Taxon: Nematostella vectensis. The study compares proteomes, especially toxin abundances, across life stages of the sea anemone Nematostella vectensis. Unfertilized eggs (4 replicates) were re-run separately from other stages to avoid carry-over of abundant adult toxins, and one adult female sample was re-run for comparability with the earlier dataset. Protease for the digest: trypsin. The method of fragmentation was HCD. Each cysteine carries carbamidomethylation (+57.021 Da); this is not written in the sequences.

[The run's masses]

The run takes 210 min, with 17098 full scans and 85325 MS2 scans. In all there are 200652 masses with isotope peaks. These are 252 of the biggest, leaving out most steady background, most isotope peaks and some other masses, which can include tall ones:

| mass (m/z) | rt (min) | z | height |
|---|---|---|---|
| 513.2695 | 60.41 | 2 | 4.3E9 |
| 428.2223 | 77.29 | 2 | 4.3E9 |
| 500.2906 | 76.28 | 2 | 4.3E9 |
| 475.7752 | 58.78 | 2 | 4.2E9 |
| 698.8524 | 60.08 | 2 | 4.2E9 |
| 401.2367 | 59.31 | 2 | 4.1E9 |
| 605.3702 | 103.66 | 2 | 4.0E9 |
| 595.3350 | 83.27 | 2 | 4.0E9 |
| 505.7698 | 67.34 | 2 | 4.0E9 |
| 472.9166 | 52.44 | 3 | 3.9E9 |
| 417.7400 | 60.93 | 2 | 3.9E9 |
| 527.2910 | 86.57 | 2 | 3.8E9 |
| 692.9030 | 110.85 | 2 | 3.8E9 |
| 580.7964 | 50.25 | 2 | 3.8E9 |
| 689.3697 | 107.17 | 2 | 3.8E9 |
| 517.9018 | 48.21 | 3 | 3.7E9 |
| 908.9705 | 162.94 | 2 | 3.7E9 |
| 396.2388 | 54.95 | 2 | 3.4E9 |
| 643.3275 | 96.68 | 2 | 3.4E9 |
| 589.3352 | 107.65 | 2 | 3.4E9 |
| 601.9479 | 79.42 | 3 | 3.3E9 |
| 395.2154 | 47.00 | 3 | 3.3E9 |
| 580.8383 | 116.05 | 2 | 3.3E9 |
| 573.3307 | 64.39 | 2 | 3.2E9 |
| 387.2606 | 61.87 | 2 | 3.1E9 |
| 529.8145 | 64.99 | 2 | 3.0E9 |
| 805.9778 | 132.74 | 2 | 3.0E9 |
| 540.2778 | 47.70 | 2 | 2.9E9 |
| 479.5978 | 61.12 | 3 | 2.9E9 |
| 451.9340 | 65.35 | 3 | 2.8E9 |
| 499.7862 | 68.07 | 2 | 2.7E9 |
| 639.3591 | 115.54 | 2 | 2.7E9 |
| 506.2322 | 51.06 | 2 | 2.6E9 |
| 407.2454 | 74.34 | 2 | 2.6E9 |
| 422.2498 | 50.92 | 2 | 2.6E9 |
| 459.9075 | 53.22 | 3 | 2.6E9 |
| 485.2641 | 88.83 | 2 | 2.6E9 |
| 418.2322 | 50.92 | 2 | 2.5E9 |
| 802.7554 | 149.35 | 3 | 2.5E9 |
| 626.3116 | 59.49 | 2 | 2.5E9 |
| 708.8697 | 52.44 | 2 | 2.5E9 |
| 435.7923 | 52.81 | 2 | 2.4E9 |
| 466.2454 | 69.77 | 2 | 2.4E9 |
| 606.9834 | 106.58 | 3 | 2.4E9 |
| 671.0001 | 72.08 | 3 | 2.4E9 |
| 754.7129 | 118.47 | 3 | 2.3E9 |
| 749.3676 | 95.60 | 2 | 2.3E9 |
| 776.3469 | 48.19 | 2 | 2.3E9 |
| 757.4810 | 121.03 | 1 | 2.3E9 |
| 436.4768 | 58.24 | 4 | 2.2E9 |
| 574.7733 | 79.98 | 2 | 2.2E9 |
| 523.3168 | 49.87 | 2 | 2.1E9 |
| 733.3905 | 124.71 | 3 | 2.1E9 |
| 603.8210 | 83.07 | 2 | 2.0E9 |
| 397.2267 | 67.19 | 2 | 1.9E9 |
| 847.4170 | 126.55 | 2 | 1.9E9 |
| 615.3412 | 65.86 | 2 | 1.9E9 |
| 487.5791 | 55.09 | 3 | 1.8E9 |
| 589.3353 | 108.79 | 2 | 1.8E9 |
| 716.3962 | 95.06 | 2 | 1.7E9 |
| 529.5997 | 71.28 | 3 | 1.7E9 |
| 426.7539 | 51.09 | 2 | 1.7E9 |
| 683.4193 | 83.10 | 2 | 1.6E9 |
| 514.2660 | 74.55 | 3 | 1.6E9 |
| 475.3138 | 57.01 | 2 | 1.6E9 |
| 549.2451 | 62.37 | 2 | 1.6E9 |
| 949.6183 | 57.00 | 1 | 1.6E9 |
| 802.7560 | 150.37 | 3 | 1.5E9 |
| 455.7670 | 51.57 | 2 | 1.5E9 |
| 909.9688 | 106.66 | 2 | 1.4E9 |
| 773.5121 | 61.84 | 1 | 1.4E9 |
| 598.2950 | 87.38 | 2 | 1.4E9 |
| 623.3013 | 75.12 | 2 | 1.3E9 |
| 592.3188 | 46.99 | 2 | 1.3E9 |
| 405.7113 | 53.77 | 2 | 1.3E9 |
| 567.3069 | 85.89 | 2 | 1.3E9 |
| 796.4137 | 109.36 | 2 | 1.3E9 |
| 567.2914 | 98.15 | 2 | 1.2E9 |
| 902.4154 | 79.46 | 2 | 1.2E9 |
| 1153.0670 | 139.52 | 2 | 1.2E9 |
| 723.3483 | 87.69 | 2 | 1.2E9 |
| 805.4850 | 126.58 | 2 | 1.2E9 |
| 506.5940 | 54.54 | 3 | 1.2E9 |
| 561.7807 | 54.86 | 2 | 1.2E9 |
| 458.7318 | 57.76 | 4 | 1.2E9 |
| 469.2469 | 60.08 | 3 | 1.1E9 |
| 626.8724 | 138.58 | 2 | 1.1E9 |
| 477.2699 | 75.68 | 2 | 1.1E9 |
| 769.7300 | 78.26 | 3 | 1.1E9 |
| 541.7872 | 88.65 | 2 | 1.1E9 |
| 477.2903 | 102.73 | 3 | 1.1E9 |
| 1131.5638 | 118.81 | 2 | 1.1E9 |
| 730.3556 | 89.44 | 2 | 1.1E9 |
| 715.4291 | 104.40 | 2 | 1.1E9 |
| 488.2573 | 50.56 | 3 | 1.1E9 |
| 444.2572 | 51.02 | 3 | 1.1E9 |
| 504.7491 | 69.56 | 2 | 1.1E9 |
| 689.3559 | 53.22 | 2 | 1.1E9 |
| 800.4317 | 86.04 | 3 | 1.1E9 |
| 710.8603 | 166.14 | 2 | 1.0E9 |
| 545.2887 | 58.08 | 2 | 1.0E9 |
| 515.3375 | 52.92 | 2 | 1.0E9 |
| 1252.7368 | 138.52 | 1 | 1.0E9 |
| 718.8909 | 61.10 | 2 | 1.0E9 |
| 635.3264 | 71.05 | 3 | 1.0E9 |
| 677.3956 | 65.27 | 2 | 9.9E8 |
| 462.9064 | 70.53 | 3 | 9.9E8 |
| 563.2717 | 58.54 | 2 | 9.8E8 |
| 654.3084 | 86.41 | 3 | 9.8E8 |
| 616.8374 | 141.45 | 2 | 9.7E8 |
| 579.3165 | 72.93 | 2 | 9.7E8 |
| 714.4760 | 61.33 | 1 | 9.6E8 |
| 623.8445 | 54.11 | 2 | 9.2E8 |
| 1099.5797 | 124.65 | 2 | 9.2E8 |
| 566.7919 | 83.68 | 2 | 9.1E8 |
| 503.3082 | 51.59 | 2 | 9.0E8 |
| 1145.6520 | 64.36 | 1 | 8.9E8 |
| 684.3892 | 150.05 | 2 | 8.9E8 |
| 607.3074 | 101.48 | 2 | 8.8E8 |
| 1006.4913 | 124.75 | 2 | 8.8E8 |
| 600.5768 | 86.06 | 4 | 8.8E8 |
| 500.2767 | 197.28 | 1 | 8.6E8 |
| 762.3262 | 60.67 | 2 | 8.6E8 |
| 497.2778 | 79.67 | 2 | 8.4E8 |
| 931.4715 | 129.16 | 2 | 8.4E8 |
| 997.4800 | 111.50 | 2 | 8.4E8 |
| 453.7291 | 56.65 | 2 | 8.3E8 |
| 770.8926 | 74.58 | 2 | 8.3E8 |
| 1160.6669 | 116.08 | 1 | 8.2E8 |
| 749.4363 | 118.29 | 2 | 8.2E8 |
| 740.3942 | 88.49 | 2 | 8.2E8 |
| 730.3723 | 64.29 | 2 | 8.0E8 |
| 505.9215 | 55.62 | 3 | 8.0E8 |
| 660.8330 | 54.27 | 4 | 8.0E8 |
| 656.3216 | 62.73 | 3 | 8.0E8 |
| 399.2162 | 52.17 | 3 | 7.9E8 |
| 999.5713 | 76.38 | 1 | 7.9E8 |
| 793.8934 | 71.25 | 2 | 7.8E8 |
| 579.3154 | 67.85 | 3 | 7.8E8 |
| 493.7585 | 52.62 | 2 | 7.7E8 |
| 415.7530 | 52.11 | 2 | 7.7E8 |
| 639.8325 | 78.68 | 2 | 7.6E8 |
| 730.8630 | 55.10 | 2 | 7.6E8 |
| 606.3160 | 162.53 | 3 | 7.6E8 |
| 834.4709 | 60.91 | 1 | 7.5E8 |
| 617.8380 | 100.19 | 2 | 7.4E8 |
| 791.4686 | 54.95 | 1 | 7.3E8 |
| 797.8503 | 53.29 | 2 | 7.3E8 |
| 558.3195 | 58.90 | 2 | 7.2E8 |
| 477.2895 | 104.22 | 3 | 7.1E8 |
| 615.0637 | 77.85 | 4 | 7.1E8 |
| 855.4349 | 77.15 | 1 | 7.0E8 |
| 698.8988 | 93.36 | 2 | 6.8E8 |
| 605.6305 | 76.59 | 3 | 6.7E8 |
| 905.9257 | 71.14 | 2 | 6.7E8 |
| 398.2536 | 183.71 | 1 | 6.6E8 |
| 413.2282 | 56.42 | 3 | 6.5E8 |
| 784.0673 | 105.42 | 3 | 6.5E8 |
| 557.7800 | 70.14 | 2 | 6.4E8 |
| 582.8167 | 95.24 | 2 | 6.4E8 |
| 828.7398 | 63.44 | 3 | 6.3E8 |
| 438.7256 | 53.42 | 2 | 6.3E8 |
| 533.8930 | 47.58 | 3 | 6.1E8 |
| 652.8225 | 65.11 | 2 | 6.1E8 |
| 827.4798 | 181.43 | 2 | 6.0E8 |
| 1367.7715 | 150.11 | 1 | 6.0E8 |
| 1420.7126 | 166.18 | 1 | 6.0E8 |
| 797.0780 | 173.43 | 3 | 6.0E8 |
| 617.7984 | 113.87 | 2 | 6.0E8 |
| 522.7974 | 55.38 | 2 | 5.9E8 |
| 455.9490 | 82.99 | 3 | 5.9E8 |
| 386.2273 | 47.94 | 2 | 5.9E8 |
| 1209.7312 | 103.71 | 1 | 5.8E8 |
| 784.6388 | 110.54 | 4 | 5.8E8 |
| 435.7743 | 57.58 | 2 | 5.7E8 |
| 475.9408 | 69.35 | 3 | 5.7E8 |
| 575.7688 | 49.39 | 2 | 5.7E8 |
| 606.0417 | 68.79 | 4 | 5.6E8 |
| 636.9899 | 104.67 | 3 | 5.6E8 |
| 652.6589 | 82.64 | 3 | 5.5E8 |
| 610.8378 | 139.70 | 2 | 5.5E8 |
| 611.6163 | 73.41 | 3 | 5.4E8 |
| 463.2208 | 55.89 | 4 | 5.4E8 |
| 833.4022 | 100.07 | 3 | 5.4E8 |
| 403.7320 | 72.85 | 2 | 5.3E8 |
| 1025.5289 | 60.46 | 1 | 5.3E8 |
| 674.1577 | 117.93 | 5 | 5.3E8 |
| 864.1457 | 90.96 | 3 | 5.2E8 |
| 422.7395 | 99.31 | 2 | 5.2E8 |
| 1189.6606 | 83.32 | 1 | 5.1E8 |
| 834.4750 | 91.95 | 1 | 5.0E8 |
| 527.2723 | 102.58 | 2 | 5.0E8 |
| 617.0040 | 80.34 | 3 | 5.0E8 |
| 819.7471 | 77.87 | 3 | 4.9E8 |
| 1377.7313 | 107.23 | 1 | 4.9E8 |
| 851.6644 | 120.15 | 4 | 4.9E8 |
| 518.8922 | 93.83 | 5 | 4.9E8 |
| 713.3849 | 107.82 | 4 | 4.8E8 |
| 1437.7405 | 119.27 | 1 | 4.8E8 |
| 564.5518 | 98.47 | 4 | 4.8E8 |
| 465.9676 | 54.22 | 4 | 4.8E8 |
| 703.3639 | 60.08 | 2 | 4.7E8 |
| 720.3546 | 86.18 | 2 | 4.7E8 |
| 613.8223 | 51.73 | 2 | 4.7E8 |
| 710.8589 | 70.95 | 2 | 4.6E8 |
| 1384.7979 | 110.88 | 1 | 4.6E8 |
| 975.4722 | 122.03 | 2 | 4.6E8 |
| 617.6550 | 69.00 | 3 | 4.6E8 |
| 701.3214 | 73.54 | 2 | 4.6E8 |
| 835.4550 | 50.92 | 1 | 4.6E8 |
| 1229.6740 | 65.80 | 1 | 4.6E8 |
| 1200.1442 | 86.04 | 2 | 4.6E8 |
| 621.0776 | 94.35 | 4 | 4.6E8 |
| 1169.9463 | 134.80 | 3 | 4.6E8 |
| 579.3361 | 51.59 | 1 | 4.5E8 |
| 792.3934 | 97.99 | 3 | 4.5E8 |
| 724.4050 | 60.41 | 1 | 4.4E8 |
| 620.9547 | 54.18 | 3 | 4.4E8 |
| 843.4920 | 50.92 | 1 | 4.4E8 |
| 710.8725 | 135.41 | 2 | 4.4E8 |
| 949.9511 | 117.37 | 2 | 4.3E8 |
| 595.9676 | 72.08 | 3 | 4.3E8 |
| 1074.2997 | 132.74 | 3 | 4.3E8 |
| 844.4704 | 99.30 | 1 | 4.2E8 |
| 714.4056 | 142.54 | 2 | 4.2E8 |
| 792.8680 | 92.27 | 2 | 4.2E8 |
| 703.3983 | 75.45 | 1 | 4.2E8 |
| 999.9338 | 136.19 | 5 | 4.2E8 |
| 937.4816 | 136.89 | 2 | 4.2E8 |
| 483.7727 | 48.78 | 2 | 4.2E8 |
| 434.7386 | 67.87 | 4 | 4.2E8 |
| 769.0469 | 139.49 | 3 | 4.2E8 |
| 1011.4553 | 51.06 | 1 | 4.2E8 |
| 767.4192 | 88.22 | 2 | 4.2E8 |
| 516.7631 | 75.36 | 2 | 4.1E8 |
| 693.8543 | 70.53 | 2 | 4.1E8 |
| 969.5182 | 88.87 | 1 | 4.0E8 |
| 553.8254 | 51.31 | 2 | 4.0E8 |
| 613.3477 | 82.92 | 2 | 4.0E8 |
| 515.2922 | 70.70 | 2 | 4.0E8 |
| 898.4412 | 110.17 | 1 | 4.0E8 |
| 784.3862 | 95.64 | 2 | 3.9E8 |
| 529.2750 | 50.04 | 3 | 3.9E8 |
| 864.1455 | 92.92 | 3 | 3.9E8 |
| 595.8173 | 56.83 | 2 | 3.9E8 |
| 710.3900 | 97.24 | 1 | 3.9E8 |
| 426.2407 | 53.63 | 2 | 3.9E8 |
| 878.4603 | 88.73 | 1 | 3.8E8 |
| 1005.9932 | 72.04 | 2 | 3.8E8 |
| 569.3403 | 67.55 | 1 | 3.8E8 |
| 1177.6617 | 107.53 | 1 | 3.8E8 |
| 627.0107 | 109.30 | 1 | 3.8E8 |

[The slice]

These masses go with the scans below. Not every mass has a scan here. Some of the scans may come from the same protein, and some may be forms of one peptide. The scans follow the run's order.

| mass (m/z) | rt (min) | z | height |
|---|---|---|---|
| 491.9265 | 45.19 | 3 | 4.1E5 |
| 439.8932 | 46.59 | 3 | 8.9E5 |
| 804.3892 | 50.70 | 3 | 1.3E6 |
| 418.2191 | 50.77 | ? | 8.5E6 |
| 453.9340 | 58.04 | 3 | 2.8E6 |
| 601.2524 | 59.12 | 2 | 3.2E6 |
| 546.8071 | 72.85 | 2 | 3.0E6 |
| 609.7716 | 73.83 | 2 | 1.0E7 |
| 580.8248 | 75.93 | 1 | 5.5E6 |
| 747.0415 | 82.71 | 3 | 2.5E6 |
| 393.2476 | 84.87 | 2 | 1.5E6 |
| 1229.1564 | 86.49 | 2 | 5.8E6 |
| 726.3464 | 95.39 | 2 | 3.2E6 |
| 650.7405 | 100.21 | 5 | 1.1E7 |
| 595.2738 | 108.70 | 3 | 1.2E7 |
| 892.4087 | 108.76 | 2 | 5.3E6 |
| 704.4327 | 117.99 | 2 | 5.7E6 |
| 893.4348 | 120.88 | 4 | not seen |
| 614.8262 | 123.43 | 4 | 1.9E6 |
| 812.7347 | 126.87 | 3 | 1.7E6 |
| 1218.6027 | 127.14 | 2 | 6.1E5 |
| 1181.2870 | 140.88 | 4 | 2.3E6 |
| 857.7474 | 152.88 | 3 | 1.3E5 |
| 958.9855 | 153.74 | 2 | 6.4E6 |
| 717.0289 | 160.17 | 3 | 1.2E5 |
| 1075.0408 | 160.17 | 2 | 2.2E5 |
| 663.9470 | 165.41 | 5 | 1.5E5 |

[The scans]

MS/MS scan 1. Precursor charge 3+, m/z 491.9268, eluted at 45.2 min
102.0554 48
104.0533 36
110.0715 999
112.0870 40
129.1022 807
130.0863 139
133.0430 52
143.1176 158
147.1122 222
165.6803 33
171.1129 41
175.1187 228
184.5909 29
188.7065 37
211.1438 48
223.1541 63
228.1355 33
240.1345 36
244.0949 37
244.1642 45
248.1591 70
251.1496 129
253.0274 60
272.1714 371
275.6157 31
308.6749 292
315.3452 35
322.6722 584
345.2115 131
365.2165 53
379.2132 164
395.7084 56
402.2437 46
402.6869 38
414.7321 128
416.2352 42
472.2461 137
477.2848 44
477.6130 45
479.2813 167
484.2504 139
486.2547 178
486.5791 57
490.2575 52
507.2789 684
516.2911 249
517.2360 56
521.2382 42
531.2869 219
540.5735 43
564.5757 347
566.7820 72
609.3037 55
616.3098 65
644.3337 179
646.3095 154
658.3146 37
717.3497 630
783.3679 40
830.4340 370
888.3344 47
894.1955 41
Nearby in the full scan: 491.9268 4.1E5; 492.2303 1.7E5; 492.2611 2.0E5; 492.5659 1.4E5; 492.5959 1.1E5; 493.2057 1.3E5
Ion assignments: 175.1187 y(1) +R, 531.2869 y(4) +LNE, 646.3095 y(5) +D, 717.3497 y(6) +A, 830.4340 y(7) +L, 484.2504 y(8)²⁺ +H, 507.2789 b(4), 644.3337 b(5) +H, 322.6722 b(5)²⁺, 379.2132 b(6)²⁺ +L, 414.7321 b(7)²⁺ +A, 472.2461 b(8)²⁺ +D, 479.2813 a(4), 486.2547 precursor-NH3³⁺, 223.1541 internal-HL-CO, 228.1355 internal-LN, 251.1496 internal-HL, 102.0554 Imm-E, 110.0715 Imm-H, 112.0870 Imm-R-NH3
Proposed peptide: RVNHHLADLNER
Estimated probability: 0.99
Protein: Uncharacterized protein (NEMVEDRAFT_v1g171362, A7SJR5)

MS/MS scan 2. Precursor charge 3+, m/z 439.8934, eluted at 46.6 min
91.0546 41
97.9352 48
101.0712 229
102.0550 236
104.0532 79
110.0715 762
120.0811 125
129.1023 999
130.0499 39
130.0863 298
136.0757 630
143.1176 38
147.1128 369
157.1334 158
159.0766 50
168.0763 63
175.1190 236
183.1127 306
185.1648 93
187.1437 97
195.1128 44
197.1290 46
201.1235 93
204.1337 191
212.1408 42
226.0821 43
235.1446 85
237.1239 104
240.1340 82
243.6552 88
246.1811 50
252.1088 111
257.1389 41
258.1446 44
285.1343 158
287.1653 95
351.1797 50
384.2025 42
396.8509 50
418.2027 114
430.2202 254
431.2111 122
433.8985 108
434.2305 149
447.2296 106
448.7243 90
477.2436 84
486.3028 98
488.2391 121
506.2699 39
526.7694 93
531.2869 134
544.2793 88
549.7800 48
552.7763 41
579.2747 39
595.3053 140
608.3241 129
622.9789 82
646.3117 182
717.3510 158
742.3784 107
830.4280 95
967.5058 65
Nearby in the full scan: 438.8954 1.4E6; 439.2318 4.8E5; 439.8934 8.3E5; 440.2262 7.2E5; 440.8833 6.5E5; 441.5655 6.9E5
Compared with scan 1, the neutral mass is about 156.10 Da lighter. Recurring here: scan 1's y(1), y(4), y(5), y(6) and y(7). Shifted by that mass: that scan's b(4) to 351.1797 (b(3) here), b(5) to 488.2391 (b(4) here).
Ion assignments: 175.1190 y(1) +R, 418.2027 y(3) +NE, 531.2869 y(4) +L, 646.3117 y(5) +D, 717.3510 y(6) +A, 830.4280 y(7) +L, 967.5058 y(8) +H, 552.7763 y(9)²⁺ +H, 351.1797 b(3) +VNH, 488.2391 b(4) +H, 257.1389 y(4)-H2O²⁺, 433.8985 precursor-H2O³⁺, 102.0550 Imm-E, 110.0715 Imm-H, 434.2305 precursor-H2O³⁺ M+1
Proposed peptide: VNHHLADLNER
Estimated probability: 0.99
Protein: Uncharacterized protein (NEMVEDRAFT_v1g171362, A7SJR5)

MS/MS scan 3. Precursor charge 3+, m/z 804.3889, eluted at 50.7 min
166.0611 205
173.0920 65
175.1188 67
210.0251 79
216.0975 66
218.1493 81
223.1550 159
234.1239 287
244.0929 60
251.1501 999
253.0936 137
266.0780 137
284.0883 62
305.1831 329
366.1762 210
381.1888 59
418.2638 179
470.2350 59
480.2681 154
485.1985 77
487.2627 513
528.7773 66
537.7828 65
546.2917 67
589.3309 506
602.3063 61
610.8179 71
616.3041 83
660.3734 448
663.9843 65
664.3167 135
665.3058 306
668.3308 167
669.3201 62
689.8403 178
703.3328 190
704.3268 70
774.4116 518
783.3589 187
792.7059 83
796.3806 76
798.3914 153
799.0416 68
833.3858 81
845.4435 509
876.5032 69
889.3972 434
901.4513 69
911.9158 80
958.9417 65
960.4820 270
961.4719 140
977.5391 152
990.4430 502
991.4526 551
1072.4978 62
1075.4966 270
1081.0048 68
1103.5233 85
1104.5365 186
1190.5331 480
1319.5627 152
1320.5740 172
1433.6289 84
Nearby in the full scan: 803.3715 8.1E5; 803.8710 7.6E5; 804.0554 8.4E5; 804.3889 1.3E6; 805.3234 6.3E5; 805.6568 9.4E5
Ion assignments: 218.1493 y(2) +AK, 305.1831 y(3) +S, 418.2638 y(4) +L, 589.3309 y(6) +GN, 660.3734 y(7) +A, 774.4116 y(8) +N, 845.4435 y(9) +A, 960.4820 y(10) +D, 1075.4966 y(11) +D, 1190.5331 y(12) +D, 1319.5627 y(13) +E, 1433.6289 y(14) +N, 958.9417 y(19)²⁺, 251.1501 b(2) +LH, 366.1762 b(3) +D, 876.5032 b(8), 977.5391 b(9) +T, 546.2917 b(10)²⁺ +N, 610.8179 b(11)²⁺ +E, 668.3308 b(12)²⁺ +D, 783.3589 b(14)²⁺ +DD, 480.2681 b(9)-H2O²⁺, 537.7828 b(10)-NH3²⁺, 602.3063 b(11)-NH3²⁺, 223.1550 a(2), 798.3914 precursor-NH3³⁺, 173.0920 internal-TA, 216.0975 internal-TN, 244.0929 internal-NE, 253.0936 internal-HD, 381.1888 internal-HDK, 1320.5740 y(13) M+1
Proposed peptide: LHDKPLTATNEDDDANAGNLSAK at M+1
Estimated probability: 0.99
Protein: N-alpha-acetyltransferase 15, NatA auxiliary subunit (NEMVEDRAFT_v1g107042, A7S752)

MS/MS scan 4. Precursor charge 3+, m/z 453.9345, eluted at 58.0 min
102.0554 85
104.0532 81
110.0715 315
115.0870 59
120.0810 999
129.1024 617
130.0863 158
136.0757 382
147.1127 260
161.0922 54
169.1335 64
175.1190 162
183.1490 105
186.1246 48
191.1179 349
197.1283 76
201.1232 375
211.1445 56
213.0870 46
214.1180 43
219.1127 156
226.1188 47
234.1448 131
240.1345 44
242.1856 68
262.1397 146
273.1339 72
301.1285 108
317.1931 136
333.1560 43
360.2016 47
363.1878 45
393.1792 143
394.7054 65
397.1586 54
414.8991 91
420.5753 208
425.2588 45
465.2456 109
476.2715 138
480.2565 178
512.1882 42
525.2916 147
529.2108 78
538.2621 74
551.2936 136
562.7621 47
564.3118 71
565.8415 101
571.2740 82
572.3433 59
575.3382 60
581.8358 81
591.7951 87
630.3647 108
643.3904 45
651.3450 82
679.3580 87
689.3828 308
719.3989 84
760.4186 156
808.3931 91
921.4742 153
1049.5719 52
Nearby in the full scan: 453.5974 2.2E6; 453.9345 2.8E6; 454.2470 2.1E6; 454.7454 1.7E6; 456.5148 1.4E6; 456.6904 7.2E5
Ion assignments: 175.1190 y(1) +R, 317.1931 y(3) +AA, 480.2565 y(4) +Y, 551.2936 y(5) +A, 679.3580 y(6) +Q, 808.3931 y(7) +E, 921.4742 y(8) +L, 1049.5719 y(9) +K, 525.2916 y(9)²⁺, 581.8358 y(10)²⁺ +L, 630.3647 y(11)²⁺ +P, 420.5753 y(11)³⁺, 197.1283 b(2) +VP, 211.1445 b(4)-NH3²⁺, 169.1335 a(2), 102.0554 Imm-E, 136.0757 Imm-Y
Proposed peptide: VPLKLEQAYAAR at M+1
Estimated probability: 0.99
Protein: Uncharacterized protein (NEMVEDRAFT_v1g171362, A7SJR5)

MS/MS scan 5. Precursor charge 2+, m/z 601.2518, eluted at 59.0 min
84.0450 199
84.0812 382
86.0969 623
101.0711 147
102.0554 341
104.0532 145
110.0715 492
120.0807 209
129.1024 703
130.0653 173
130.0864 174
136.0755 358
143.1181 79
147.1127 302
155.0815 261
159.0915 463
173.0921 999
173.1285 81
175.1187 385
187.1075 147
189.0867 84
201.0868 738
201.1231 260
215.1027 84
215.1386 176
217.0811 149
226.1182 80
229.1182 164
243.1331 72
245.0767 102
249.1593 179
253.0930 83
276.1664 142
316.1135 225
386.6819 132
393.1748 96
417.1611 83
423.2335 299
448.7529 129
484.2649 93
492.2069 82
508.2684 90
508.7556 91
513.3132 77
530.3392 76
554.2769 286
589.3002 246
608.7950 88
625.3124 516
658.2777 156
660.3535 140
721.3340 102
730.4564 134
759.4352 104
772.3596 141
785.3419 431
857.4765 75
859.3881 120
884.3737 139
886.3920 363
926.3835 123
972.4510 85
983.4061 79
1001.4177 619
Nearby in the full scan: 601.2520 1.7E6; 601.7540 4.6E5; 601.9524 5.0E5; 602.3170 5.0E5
Ion assignments: 175.1187 y(1) +R, 276.1664 y(2) +T, 423.2335 y(3) +F, 554.2769 y(4) +M, 625.3124 y(5) +A, 785.3419 y(6) +C, 393.1748 y(6)²⁺, 886.3920 y(7) +T, 1001.4177 y(8) +D, 201.0868 b(2) +AE, 316.1135 b(3) +D, 417.1611 b(4) +T, 983.4061 y(8)-H2O, 492.2069 y(8)-H2O²⁺, 173.0921 a(2), 84.0450 Imm-E-H2O, 102.0554 Imm-E, 104.0532 Imm-M, 120.0807 Imm-F
Proposed peptide: AEDTCAMFTR
Estimated probability: 0.99
Protein: N-alpha-acetyltransferase 15, NatA auxiliary subunit (NEMVEDRAFT_v1g107042, A7S752)

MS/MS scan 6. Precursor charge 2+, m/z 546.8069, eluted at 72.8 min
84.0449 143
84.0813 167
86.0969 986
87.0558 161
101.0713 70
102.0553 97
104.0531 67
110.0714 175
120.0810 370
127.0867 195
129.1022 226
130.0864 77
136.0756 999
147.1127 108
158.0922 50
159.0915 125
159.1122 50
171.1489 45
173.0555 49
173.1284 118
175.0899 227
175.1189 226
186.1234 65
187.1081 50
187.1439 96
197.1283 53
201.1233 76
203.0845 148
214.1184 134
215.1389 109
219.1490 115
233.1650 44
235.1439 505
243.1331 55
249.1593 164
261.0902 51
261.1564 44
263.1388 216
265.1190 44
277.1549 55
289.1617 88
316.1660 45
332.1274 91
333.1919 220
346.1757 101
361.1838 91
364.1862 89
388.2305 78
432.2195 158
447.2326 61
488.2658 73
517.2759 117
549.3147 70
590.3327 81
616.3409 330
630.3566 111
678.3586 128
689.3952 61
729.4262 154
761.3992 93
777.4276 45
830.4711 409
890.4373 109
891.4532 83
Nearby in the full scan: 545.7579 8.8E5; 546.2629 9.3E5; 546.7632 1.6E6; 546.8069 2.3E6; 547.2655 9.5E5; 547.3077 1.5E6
Ion assignments: 175.1189 y(1) +R, 361.1838 y(3) +GE, 432.2195 y(4) +A, 616.3409 y(6) +AL, 729.4262 y(7) +L, 830.4711 y(8) +T, 263.1388 b(2) +VY, 364.1862 b(3) +T, 158.0922 y(1)-NH3, 488.2658 y(9)-H2O²⁺, 346.1757 b(3)-H2O, 235.1439 a(2), 187.1439 internal-TL-CO, 197.1283 internal-TL-H2O, 215.1389 internal-TL, 265.1190 internal-YT, 84.0449 Imm-E-H2O, 86.0969 Imm-L/I, 102.0553 Imm-E, 136.0756 Imm-Y
Proposed peptide: VYTLALAGER
Estimated probability: 0.99
Protein: Mitotic checkpoint protein BUB3 (NEMVEDRAFT_v1g226653, A7RYP7)

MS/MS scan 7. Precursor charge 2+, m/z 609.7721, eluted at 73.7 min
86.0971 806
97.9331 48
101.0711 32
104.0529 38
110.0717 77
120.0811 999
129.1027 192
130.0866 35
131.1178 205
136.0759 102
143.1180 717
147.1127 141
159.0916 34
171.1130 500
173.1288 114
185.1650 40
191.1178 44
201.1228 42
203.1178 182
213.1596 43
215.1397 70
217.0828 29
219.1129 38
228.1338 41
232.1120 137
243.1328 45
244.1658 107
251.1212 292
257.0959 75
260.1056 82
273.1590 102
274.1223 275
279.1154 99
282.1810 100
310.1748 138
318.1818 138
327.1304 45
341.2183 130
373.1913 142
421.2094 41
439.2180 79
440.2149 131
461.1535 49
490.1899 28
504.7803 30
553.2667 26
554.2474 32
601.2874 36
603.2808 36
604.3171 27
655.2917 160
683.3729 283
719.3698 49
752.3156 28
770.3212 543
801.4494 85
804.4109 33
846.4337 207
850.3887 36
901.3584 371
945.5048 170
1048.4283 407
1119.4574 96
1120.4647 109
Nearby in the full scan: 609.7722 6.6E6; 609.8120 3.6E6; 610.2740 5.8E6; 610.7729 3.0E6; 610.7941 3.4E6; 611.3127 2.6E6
Ion assignments: 147.1127 y(1) +K, 310.1748 y(2) +Y, 439.2180 y(3) +E, 554.2474 y(4) +D, 655.2917 y(5) +T, 770.3212 y(6) +D, 901.3584 y(7) +M, 1048.4283 y(8) +F, 1119.4574 y(9) +A, 171.1130 b(2) +VA, 318.1818 b(3) +F, 129.1027 y(1)-H2O, 130.0866 y(1)-NH3, 421.2094 y(3)-H2O, 752.3156 y(6)-H2O, 143.1180 a(2), 191.1178 internal-AF-CO, 217.0828 internal-DT, 219.1129 internal-AF, 251.1212 internal-FM-CO, 279.1154 internal-FM, 461.1535 internal-DTDE, 104.0529 Imm-M, 120.0811 Imm-F, 136.0759 Imm-Y, 1120.4647 y(9) M+1
Proposed peptide: VAFMDTDEYK
Estimated probability: 0.99
Protein: Succinate dehydrogenase [ubiquinone] iron-sulfur subunit, mitochondrial (NEMVEDRAFT_v1g181975, A7RU24)

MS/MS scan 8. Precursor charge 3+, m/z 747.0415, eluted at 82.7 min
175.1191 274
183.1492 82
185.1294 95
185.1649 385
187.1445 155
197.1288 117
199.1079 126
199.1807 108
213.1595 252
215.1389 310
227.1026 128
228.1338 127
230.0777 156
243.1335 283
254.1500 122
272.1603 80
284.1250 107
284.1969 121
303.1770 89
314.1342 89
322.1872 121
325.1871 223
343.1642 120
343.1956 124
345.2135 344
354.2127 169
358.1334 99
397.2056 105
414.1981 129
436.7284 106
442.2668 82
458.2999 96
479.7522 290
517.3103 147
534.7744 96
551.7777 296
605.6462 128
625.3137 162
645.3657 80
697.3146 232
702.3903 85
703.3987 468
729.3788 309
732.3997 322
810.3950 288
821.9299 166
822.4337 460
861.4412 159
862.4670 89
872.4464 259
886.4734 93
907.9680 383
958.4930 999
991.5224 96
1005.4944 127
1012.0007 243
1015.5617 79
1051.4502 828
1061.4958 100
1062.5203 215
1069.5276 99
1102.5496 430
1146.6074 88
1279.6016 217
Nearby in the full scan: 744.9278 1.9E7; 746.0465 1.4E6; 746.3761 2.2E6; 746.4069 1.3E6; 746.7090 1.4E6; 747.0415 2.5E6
Ion assignments: 175.1191 y(1) +R, 303.1770 y(2) +Q, 517.3103 y(4) +TL, 645.3657 y(5) +Q, 732.3997 y(6) +S, 861.4412 y(7) +E, 958.4930 y(8) +P, 479.7522 y(8)²⁺, 185.1294 b(2) +LA, 414.1981 b(4) +ND, 697.3146 b(7) +PDA, 810.3950 b(8) +I, 1069.5276 y(9)-NH3, 534.7744 y(9)-H2O²⁺, 284.1250 internal-PDA, 314.1342 internal-PES, 325.1871 internal-QTL-H2O, 343.1956 internal-QTL, 358.1334 internal-NDQ, 397.2056 internal-PDAI
Proposed peptide: LANDPDAIINDQPESQTLQR at M+1
Estimated probability: 0.98
Protein: Uncharacterized protein (NEMVEDRAFT_v1g171362, A7SJR5)

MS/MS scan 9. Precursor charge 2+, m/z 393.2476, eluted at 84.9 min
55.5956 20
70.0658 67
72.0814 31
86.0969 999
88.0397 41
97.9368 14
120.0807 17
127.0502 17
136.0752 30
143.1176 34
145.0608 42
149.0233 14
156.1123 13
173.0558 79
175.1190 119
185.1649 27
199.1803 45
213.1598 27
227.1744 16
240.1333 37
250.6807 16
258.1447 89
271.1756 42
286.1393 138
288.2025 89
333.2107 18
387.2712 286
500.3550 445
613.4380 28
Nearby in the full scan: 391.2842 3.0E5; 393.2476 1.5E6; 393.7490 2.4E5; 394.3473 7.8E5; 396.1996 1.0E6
Ion assignments: 175.1190 y(1) +R, 288.2025 y(2) +L, 387.2712 y(3) +V, 500.3550 y(4) +L, 250.6807 y(4)²⁺, 613.4380 y(5) +L, 173.0558 b(2) +DG, 286.1393 b(3) +L, 271.1756 y(2)-NH3, 88.0397 a(1), 145.0608 a(2), 258.1447 a(3), 185.1649 internal-LV-CO, 199.1803 internal-LL-CO, 213.1598 internal-LV, 227.1744 internal-LL, 72.0814 Imm-V, 86.0969 Imm-L/I
Proposed peptide: DGLLVLR
Estimated probability: 0.99
Protein: 5'-nucleotidase (NEMVEDRAFT_v1g243427, A7S7S9)

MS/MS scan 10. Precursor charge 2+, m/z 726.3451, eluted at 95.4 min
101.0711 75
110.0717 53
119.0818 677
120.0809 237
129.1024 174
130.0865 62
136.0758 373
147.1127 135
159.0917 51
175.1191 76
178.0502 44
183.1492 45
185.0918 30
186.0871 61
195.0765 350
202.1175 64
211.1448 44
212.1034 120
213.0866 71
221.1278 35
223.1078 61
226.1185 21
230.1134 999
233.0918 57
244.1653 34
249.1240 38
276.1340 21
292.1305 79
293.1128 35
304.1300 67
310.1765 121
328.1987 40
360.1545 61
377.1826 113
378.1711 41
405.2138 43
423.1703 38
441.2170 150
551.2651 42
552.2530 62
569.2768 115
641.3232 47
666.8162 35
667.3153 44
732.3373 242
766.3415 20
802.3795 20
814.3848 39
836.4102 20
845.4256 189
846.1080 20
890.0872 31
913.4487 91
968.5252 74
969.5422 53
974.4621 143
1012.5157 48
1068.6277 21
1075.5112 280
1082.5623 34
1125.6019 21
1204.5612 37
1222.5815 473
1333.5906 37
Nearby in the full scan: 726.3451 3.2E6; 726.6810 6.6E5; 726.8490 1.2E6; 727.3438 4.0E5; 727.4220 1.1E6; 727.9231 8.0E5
Ion assignments: 147.1127 y(1) +K, 310.1765 y(2) +Y, 441.2170 y(3) +M, 569.2768 y(4) +Q, 732.3373 y(5) +Y, 845.4256 y(6) +L, 974.4621 y(7) +E, 1075.5112 y(8) +T, 1222.5815 y(9) +F, 230.1134 b(2) +TQ, 377.1826 b(3) +F, 129.1024 y(1)-H2O, 130.0865 y(1)-NH3, 551.2651 y(4)-H2O, 552.2530 y(4)-NH3, 1204.5612 y(9)-H2O, 666.8162 y(10)-H2O²⁺, 667.3153 y(10)-NH3²⁺, 212.1034 b(2)-H2O, 213.0866 b(2)-NH3, 360.1545 b(3)-NH3, 202.1175 a(2), 221.1278 internal-FT-CO, 249.1240 internal-FT, 276.1340 internal-QF, 292.1305 internal-YQ, 405.2138 internal-LYQ, 423.1703 internal-YQM, 101.0711 Imm-Q, 120.0809 Imm-F, 136.0758 Imm-Y
Proposed peptide: TQFTELYQMYK
Estimated probability: 0.99
Protein: Uncharacterized protein (NEMVEDRAFT_v1g171362, A7SJR5)

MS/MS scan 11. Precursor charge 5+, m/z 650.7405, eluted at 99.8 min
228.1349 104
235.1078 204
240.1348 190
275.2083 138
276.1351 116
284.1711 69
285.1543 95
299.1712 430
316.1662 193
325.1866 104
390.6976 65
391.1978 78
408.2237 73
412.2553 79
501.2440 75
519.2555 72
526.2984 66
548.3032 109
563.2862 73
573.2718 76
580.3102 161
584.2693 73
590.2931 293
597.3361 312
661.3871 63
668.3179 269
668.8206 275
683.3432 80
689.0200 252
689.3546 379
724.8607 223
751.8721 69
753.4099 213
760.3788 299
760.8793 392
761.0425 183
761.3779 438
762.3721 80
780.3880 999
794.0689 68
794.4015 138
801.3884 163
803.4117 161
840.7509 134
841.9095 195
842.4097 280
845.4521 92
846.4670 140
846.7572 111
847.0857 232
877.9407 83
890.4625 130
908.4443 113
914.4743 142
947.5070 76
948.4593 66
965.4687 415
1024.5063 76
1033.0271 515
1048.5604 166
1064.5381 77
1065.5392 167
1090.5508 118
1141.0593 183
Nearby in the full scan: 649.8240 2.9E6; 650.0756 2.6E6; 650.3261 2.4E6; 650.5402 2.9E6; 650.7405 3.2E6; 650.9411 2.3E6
Ion assignments: no assignments
Proposed peptide: none found

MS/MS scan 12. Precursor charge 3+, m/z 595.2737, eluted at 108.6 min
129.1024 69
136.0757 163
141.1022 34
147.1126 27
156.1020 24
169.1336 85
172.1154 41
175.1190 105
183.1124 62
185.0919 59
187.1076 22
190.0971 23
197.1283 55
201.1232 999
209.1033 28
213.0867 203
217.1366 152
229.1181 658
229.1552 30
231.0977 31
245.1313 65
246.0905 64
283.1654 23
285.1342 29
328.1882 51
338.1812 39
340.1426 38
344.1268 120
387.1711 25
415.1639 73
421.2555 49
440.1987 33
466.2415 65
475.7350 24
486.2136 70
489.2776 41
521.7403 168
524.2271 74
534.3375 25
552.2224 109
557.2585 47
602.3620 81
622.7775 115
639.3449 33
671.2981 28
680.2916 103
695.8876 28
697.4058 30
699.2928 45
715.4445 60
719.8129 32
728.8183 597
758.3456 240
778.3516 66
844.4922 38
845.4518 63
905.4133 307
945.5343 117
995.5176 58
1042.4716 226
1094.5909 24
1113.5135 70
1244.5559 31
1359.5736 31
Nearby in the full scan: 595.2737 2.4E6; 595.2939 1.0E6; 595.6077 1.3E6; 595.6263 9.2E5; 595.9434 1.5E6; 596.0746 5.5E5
Ion assignments: 175.1190 y(1) +R, 338.1812 y(2) +Y, 466.2415 y(3) +Q, 758.3456 y(5) +YE, 905.4133 y(6) +F, 1042.4716 y(7) +H, 521.7403 y(7)²⁺, 1113.5135 y(8) +A, 557.2585 y(8)²⁺, 1244.5559 y(9) +M, 622.7775 y(9)²⁺, 1359.5736 y(10) +D, 680.2916 y(10)²⁺, 728.8183 y(11)²⁺ +P, 486.2136 y(11)³⁺, 778.3516 y(12)²⁺ +V, 229.1181 b(2) +DL, 328.1882 b(3) +V, 671.2981 b(6) +PDM, 440.1987 b(8)²⁺ +AH, 719.8129 y(11)-H2O²⁺, 201.1232 a(2), 169.1336 internal-VP-CO, 185.0919 internal-PD-CO, 197.1283 internal-VP, 209.1033 internal-AH, 213.0867 internal-PD, 285.1342 internal-HF, 340.1426 internal-MAH, 344.1268 internal-PDM, 415.1639 internal-PDMA, 552.2224 internal-PDMAH, 699.2928 internal-PDMAHF, 136.0757 Imm-Y
Proposed peptide: DLVPDMAHFYEQYR
Estimated probability: 0.99
Protein: Succinate dehydrogenase [ubiquinone] iron-sulfur subunit, mitochondrial (NEMVEDRAFT_v1g181975, A7RU24)

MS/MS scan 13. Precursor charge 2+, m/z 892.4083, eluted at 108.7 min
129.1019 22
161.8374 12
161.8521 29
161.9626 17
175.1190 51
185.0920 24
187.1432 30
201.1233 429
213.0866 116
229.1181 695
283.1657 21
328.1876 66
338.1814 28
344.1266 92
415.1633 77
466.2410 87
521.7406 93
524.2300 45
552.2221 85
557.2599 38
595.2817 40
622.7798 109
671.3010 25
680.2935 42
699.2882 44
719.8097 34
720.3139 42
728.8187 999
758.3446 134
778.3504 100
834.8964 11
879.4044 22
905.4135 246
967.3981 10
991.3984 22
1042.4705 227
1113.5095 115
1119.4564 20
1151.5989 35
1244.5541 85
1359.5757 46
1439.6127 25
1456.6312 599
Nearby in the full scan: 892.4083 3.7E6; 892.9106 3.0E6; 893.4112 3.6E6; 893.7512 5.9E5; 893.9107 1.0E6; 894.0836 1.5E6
The same neutral mass as scan 12, in a different charge state and at about the same time. The peaks in common include that scan's y(8), y(8)²⁺, y(9), y(9)²⁺, y(10), y(10)²⁺, y(11)²⁺ and y(12)²⁺.
Ion assignments: 175.1190 y(1) +R, 338.1814 y(2) +Y, 466.2410 y(3) +Q, 595.2817 y(4) +E, 758.3446 y(5) +Y, 905.4135 y(6) +F, 1042.4705 y(7) +H, 521.7406 y(7)²⁺, 1113.5095 y(8) +A, 557.2599 y(8)²⁺, 1244.5541 y(9) +M, 622.7798 y(9)²⁺, 1359.5757 y(10) +D, 680.2935 y(10)²⁺, 1456.6312 y(11) +P, 728.8187 y(11)²⁺, 778.3504 y(12)²⁺ +V, 834.8964 y(13)²⁺ +L, 229.1181 b(2) +DL, 328.1876 b(3) +V, 671.3010 b(6) +PDM, 879.4044 b(8) +AH, 1439.6127 y(11)-NH3, 719.8097 y(11)-H2O²⁺, 201.1233 a(2), 185.0920 internal-PD-CO, 213.0866 internal-PD, 344.1266 internal-PDM, 415.1633 internal-PDMA, 552.2221 internal-PDMAH, 699.2882 internal-PDMAHF, 720.3139 y(11)-H2O²⁺ M+1
Proposed peptide: DLVPDMAHFYEQYR
Estimated probability: 0.99
Protein: Succinate dehydrogenase [ubiquinone] iron-sulfur subunit, mitochondrial (NEMVEDRAFT_v1g181975, A7RU24)

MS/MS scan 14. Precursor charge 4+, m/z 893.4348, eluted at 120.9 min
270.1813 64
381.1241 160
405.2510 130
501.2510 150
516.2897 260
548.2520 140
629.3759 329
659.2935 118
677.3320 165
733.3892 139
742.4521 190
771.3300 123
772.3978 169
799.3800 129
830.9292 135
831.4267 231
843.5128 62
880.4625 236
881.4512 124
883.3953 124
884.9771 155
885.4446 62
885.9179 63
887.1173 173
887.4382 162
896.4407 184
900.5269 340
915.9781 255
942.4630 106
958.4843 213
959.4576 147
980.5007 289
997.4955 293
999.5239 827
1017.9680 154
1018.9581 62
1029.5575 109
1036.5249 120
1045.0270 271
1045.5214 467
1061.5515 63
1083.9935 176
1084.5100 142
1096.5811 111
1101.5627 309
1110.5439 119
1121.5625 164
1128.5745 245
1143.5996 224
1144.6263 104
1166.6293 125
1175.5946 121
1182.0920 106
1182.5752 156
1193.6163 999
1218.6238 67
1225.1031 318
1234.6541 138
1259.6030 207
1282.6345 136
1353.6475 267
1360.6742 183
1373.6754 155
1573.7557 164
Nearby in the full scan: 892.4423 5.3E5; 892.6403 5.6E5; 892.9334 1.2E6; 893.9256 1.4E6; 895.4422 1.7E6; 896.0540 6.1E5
Ion assignments: 516.2897 y(4), 629.3759 y(5) +L, 742.4521 y(6) +L, 843.5128 y(7) +T, 900.5269 y(8) +G, 1029.5575 y(9) +E, 1143.5996 y(10) +N, 1017.9680 b(18)²⁺, 1045.5214 y(18)-H2O²⁺, 1110.5439 y(19)-NH3²⁺
Proposed peptide: TFPAEKDSNKDVEDNCALMFLNEGTLLNNLR at M+2
Estimated probability: 0.85
Protein: Uncharacterized protein (NEMVEDRAFT_v1g171362, A7SJR5)

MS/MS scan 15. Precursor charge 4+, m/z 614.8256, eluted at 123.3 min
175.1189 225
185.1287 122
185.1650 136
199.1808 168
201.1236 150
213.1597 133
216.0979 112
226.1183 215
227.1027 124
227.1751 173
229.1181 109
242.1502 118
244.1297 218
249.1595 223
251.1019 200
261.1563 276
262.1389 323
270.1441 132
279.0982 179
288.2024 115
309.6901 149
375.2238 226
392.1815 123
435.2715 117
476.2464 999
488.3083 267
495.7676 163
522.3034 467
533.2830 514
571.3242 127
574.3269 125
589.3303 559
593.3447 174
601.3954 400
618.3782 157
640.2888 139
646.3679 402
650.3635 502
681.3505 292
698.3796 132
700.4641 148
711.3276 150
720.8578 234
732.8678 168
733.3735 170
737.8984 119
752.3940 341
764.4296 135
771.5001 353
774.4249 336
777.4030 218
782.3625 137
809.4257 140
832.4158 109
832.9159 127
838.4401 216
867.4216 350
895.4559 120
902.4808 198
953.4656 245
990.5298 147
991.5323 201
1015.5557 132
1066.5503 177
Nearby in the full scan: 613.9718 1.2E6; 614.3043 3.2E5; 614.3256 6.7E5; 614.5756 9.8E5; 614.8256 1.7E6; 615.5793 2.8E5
Ion assignments: 175.1189 y(1) +R, 288.2024 y(2) +I, 435.2715 y(3) +F, 522.3034 y(4) +S, 593.3447 y(5) +A, 650.3635 y(6) +G, 838.4401 y(8) +ST, 953.4656 y(9) +D, 1066.5503 y(10) +L, 720.8578 y(13)²⁺ +MDK, 777.4030 y(14)²⁺ +L, 533.2830 b(4), 646.3679 b(5) +L, 774.4249 b(6) +Q, 902.4808 b(7) +Q, 809.4257 b(13)²⁺, 832.9159 y(15)-NH3²⁺, 216.0979 internal-GAS
Proposed peptide: FRTQLQQLMDKLDSTGASFIR at M+1
Estimated probability: 0.99
Protein: Uncharacterized protein (NEMVEDRAFT_v1g171362, A7SJR5)

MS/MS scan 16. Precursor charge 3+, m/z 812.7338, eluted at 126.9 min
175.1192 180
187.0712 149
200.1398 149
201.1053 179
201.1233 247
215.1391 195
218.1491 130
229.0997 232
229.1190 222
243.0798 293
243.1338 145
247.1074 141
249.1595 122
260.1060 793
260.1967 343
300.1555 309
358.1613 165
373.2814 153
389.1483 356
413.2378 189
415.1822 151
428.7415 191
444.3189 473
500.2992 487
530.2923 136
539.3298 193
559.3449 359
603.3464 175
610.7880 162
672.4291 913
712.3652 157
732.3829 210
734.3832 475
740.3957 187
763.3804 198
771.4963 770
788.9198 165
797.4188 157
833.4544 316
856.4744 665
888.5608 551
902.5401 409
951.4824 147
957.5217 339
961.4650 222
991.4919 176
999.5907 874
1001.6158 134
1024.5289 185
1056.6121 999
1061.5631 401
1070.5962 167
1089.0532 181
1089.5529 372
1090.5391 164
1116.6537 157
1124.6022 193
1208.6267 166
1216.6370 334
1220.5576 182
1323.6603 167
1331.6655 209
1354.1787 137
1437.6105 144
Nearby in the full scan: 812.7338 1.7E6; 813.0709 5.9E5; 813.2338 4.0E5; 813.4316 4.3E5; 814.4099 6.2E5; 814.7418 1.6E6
Ion assignments: 260.1967 y(2) +IK, 373.2814 y(3) +L, 444.3189 y(4) +A, 559.3449 y(5) +D, 672.4291 y(6) +L, 771.4963 y(7) +V, 902.5401 y(8) +M, 999.5907 y(9) +P, 500.2992 y(9)²⁺, 1056.6121 y(10) +G, 1216.6370 y(11) +C, 1331.6655 y(12) +D, 1024.5289 y(18)²⁺, 1089.0532 y(19)²⁺ +E, 260.1060 b(2) +MQ, 389.1483 b(3) +E, 763.3804 b(6) +FKV, 991.4919 b(8) +DL, 1220.5576 b(10) +ND, 610.7880 b(10)²⁺, 1437.6105 b(12) +CG, 243.0798 b(2)-NH3, 187.0712 internal-DA, 201.1053 internal-PM-CO, 201.1233 internal-DL-CO, 229.0997 internal-PM, 229.1190 internal-DL, 300.1555 internal-LDA, 413.2378 internal-LDAL, 1089.5529 y(19)²⁺ M+1
Proposed peptide: MQEFKVDLNDCGPMVLDALIK
Estimated probability: 0.99
Protein: Succinate dehydrogenase [ubiquinone] iron-sulfur subunit, mitochondrial (NEMVEDRAFT_v1g181975, A7RU24)

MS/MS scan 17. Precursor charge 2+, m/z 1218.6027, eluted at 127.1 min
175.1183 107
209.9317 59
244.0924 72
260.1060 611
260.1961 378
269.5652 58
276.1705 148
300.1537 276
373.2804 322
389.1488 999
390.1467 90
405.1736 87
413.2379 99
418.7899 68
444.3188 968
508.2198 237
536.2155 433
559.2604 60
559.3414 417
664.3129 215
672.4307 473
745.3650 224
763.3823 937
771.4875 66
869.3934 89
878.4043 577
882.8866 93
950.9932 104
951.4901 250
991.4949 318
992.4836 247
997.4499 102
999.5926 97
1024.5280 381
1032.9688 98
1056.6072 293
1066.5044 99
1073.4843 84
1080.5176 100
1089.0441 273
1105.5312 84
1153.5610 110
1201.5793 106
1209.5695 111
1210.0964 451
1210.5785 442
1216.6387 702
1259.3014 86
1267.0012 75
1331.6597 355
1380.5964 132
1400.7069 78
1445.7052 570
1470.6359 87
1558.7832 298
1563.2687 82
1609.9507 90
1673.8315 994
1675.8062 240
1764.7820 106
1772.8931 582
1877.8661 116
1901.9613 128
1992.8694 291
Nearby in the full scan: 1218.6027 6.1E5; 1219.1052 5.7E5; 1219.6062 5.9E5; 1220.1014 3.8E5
Same neutral mass as scan 16, at another charge and at about the same time. Shared peaks include that scan's y(6), y(7), y(9), y(10), y(11), y(12), y(18)²⁺ and y(19)²⁺.
Ion assignments: 260.1961 y(2) +IK, 373.2804 y(3) +L, 444.3188 y(4) +A, 559.3414 y(5) +D, 672.4307 y(6) +L, 771.4875 y(7) +V, 999.5926 y(9) +PM, 1056.6072 y(10) +G, 1216.6387 y(11) +C, 1331.6597 y(12) +D, 1445.7052 y(13) +N, 1558.7832 y(14) +L, 1673.8315 y(15) +D, 1772.8931 y(16) +V, 950.9932 y(17)²⁺ +K, 1024.5280 y(18)²⁺ +F, 1089.0441 y(19)²⁺ +E, 260.1060 b(2) +MQ, 389.1488 b(3) +E, 536.2155 b(4) +F, 664.3129 b(5) +K, 763.3823 b(6) +V, 878.4043 b(7) +D, 991.4949 b(8) +L, 1105.5312 b(9) +N, 1380.5964 b(11) +DC, 1764.7820 b(15), 882.8866 b(15)²⁺, 1877.8661 b(16) +L, 1992.8694 b(17) +D, 745.3650 b(6)-H2O, 508.2198 a(4), 1210.0964 precursor-NH3²⁺, 276.1705 internal-FK, 300.1537 internal-LDA, 405.1736 internal-QEF, 413.2379 internal-LDAL
Proposed peptide: MQEFKVDLNDCGPMVLDALIK
Estimated probability: 0.99
Protein: Succinate dehydrogenase [ubiquinone] iron-sulfur subunit, mitochondrial (NEMVEDRAFT_v1g181975, A7RU24)

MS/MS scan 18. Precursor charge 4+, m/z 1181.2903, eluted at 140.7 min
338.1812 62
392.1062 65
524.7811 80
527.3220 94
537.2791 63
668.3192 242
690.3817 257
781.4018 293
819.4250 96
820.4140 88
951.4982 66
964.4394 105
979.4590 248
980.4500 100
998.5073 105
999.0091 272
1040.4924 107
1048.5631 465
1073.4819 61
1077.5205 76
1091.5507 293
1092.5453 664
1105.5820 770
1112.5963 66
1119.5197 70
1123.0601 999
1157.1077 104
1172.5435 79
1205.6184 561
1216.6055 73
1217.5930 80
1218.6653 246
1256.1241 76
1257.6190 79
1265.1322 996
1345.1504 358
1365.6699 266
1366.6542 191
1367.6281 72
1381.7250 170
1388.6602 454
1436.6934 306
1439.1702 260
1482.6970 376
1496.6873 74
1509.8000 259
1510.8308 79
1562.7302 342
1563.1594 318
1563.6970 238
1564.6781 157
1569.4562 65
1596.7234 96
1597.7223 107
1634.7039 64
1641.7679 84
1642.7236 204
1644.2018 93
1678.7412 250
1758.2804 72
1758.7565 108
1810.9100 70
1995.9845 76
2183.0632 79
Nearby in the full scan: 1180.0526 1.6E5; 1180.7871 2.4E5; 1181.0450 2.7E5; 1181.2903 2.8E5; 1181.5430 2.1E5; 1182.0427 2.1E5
Ion assignments: 338.1812 y(2) +YR, 537.2791 y(4) +QA, 668.3192 y(5) +M, 781.4018 y(6) +L, 951.4982 y(8) +AV, 1048.5631 y(9) +P, 524.7811 y(9)²⁺, 1105.5820 y(10) +G, 1218.6653 y(11) +L, 1381.7250 y(12) +Y, 1509.8000 y(13) +K, 1995.9845 y(17), 998.5073 y(17)²⁺, 1091.5507 y(18)²⁺ +W, 1216.6055 y(20)²⁺ +SY, 1265.1322 y(21)²⁺ +P, 1345.1504 y(22)²⁺ +C, 1388.6602 y(23)²⁺ +S, 1439.1702 y(24)²⁺ +T, 1482.6970 y(25)²⁺ +S, 1562.7302 y(26)²⁺ +C, 1642.7236 y(27)²⁺ +C, 1758.2804 y(29)²⁺ +CA, 527.3220 b(5), 690.3817 b(6) +Y, 819.4250 b(7) +E, 979.4590 b(8) +C, 1092.5453 b(9) +I, 1205.6184 b(10) +L, 1365.6699 b(11) +C, 1436.6934 b(12) +A, 1596.7234 b(13) +C, 1256.1241 y(21)-H2O²⁺, 392.1062 internal-CAC, 999.0091 y(17)²⁺ M+1, 1597.7223 b(13) M+1
Proposed peptide: KLDGLYECILCACCSTSCPSYWWNADKYLGPAVLMQAYR at M+2
Estimated probability: 0.99
Protein: Succinate dehydrogenase [ubiquinone] iron-sulfur subunit, mitochondrial (NEMVEDRAFT_v1g181975, A7RU24)

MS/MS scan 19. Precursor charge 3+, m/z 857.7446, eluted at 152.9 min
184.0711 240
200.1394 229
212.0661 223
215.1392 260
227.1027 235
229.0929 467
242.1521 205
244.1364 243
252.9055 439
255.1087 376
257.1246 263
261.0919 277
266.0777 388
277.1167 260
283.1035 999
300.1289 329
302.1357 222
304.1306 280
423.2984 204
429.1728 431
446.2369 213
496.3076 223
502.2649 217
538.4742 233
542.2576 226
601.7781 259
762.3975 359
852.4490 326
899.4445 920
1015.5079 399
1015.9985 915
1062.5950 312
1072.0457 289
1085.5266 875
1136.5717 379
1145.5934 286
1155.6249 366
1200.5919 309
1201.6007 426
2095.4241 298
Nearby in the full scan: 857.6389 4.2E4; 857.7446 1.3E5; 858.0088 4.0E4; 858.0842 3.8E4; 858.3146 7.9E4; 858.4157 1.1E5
Ion assignments: 244.1364 y(5)²⁺, 762.3975 y(7) +QF, 899.4445 y(8) +H, 1085.5266 y(9) +W, 1015.5079 y(17)²⁺, 1072.0457 y(18)²⁺ +I, 1136.5717 y(19)²⁺ +E, 1200.5919 y(21)²⁺ +GA, 229.0929 b(2) +(+43.01)-QG, 300.1289 b(3) +A, 429.1728 b(4) +E, 542.2576 b(5) +I, 212.0661 b(2)-NH3, 283.1035 b(3)-NH3, 257.1246 internal-QQ, 277.1167 internal-EF
Proposed peptide: (+43.01)-QGAEIAQQEFEVLWHQFGGTPR
Estimated probability: 0.40
Protein: Uncharacterized protein (NEMVEDRAFT_v1g171362, A7SJR5), if the peptide is right

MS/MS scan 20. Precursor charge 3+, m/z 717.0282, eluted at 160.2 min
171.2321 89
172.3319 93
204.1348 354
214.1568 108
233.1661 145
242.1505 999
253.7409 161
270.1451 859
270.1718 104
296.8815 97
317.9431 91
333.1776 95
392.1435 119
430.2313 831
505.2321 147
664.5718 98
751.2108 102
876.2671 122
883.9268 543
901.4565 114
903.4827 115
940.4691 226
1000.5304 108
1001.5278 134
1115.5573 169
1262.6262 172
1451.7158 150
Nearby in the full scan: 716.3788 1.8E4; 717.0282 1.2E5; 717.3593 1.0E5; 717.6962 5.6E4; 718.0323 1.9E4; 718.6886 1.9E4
Ion assignments: 204.1348 y(2) +GK, 333.1776 y(3) +E, 430.2313 y(4) +P, 901.4565 y(8), 1000.5304 y(9) +V, 1115.5573 y(10) +D, 1262.6262 y(11) +F, 883.9268 y(15)²⁺, 940.4691 y(16)²⁺ +L, 270.1451 b(3) +(+42.01)-AGV, 242.1505 a(3), 392.1435 internal-FED, 505.2321 internal-LFED, 1001.5278 y(9) M+1
Proposed peptide: (+42.01)-AGVLFEDIFDVKDIDPEGK
Estimated probability: 0.99
Protein: DNA-directed RNA polymerases I, II, and III subunit RPABC3 (NEMVEDRAFT_v1g237030, A7S8M4)

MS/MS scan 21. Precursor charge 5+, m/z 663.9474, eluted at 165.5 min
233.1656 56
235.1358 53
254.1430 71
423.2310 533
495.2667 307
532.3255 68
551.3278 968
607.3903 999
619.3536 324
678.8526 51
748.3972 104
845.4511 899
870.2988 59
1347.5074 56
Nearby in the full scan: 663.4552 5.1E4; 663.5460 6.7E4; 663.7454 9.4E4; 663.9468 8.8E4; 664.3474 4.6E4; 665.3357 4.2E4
Ion assignments: 551.3278 y(5), 845.4511 b(8), 423.2310 b(8)²⁺
Proposed peptide: QDKVLGFGAPAIHHLDKASHDSPIDIFSAVK at M+2
Estimated probability: 0.45
Protein: ClpX-type ZB domain-containing protein (NEMVEDRAFT_v1g133, A7SV57), if the peptide is right

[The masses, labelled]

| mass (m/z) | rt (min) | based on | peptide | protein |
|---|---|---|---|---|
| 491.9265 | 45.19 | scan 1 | RVNHHLADLNER | Uncharacterized protein (A7SJR5) |
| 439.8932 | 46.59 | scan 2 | VNHHLADLNER | Uncharacterized protein (A7SJR5) |
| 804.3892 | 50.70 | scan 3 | LHDKPLTATNEDDDANAGNLSAK at M+1 | N-alpha-acetyltransferase 15, NatA auxiliary subunit (A7S752) |
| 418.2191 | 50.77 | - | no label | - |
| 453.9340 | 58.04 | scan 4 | VPLKLEQAYAAR at M+1 | Uncharacterized protein (A7SJR5) |
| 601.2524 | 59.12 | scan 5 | AEDTCAMFTR | N-alpha-acetyltransferase 15, NatA auxiliary subunit (A7S752) |
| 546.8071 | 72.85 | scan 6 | VYTLALAGER | Mitotic checkpoint protein BUB3 (A7RYP7) |
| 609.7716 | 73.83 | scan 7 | VAFMDTDEYK | Succinate dehydrogenase [ubiquinone] iron-sulfur subunit, mitochondrial (A7RU24) |
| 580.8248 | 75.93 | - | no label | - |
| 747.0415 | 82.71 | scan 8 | LANDPDAIINDQPESQTLQR at M+1 | Uncharacterized protein (A7SJR5) |
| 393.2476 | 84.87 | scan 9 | DGLLVLR | 5'-nucleotidase (A7S7S9) |
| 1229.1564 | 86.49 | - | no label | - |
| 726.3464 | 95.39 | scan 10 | TQFTELYQMYK | Uncharacterized protein (A7SJR5) |
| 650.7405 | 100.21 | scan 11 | no label | - |
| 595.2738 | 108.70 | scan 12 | DLVPDMAHFYEQYR | Succinate dehydrogenase [ubiquinone] iron-sulfur subunit, mitochondrial (A7RU24) |
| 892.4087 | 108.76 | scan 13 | DLVPDMAHFYEQYR | Succinate dehydrogenase [ubiquinone] iron-sulfur subunit, mitochondrial (A7RU24) |
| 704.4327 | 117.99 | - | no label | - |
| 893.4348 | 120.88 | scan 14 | TFPAEKDSNKDVEDNCALMFLNEGTLLNNLR at M+2 | Uncharacterized protein (A7SJR5) |
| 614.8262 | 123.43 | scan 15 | FRTQLQQLMDKLDSTGASFIR at M+1 | Uncharacterized protein (A7SJR5) |
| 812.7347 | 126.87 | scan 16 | MQEFKVDLNDCGPMVLDALIK | Succinate dehydrogenase [ubiquinone] iron-sulfur subunit, mitochondrial (A7RU24) |
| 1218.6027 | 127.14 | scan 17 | MQEFKVDLNDCGPMVLDALIK | Succinate dehydrogenase [ubiquinone] iron-sulfur subunit, mitochondrial (A7RU24) |
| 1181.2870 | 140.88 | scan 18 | KLDGLYECILCACCSTSCPSYWWNADKYLGPAVLMQAYR at M+2 | Succinate dehydrogenase [ubiquinone] iron-sulfur subunit, mitochondrial (A7RU24) |
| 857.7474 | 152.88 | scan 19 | (+43.01)-QGAEIAQQEFEVLWHQFGGTPR (only a guess) | Uncharacterized protein (A7SJR5), if the peptide is right |
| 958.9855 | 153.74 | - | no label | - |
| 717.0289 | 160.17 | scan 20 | (+42.01)-AGVLFEDIFDVKDIDPEGK | DNA-directed RNA polymerases I, II, and III subunit RPABC3 (A7S8M4) |
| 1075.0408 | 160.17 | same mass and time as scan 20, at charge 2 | (+42.01)-AGVLFEDIFDVKDIDPEGK | DNA-directed RNA polymerases I, II, and III subunit RPABC3 (A7S8M4) |
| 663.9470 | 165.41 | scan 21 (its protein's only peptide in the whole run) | QDKVLGFGAPAIHHLDKASHDSPIDIFSAVK at M+2 (only a guess) | ClpX-type ZB domain-containing protein (A7SV57), if the peptide is right (rests on one peptide) |

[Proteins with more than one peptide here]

- Scans 1, 2, 4, 8, 10, 14 and 15: 7 peptides of Uncharacterized protein (NEMVEDRAFT_v1g171362, A7SJR5). These scans cover residues 48-78, 379-390, 627-647, 689-699, 885-896 and 996-1015 of its 1227 residues. Scan 19 may belong here too.
- Scans 3 and 5: 2 peptides of N-alpha-acetyltransferase 15, NatA auxiliary subunit (NEMVEDRAFT_v1g107042, A7S752). These scans cover residues 459-468 and 566-588 of its 825 residues.
- Scans 7, 12, 13, 16, 17 and 18: 4 peptides of Succinate dehydrogenase [ubiquinone] iron-sulfur subunit, mitochondrial (NEMVEDRAFT_v1g181975, A7RU24). These scans cover residues 60-80, 139-152, 180-218 and 232-241 of its 284 residues.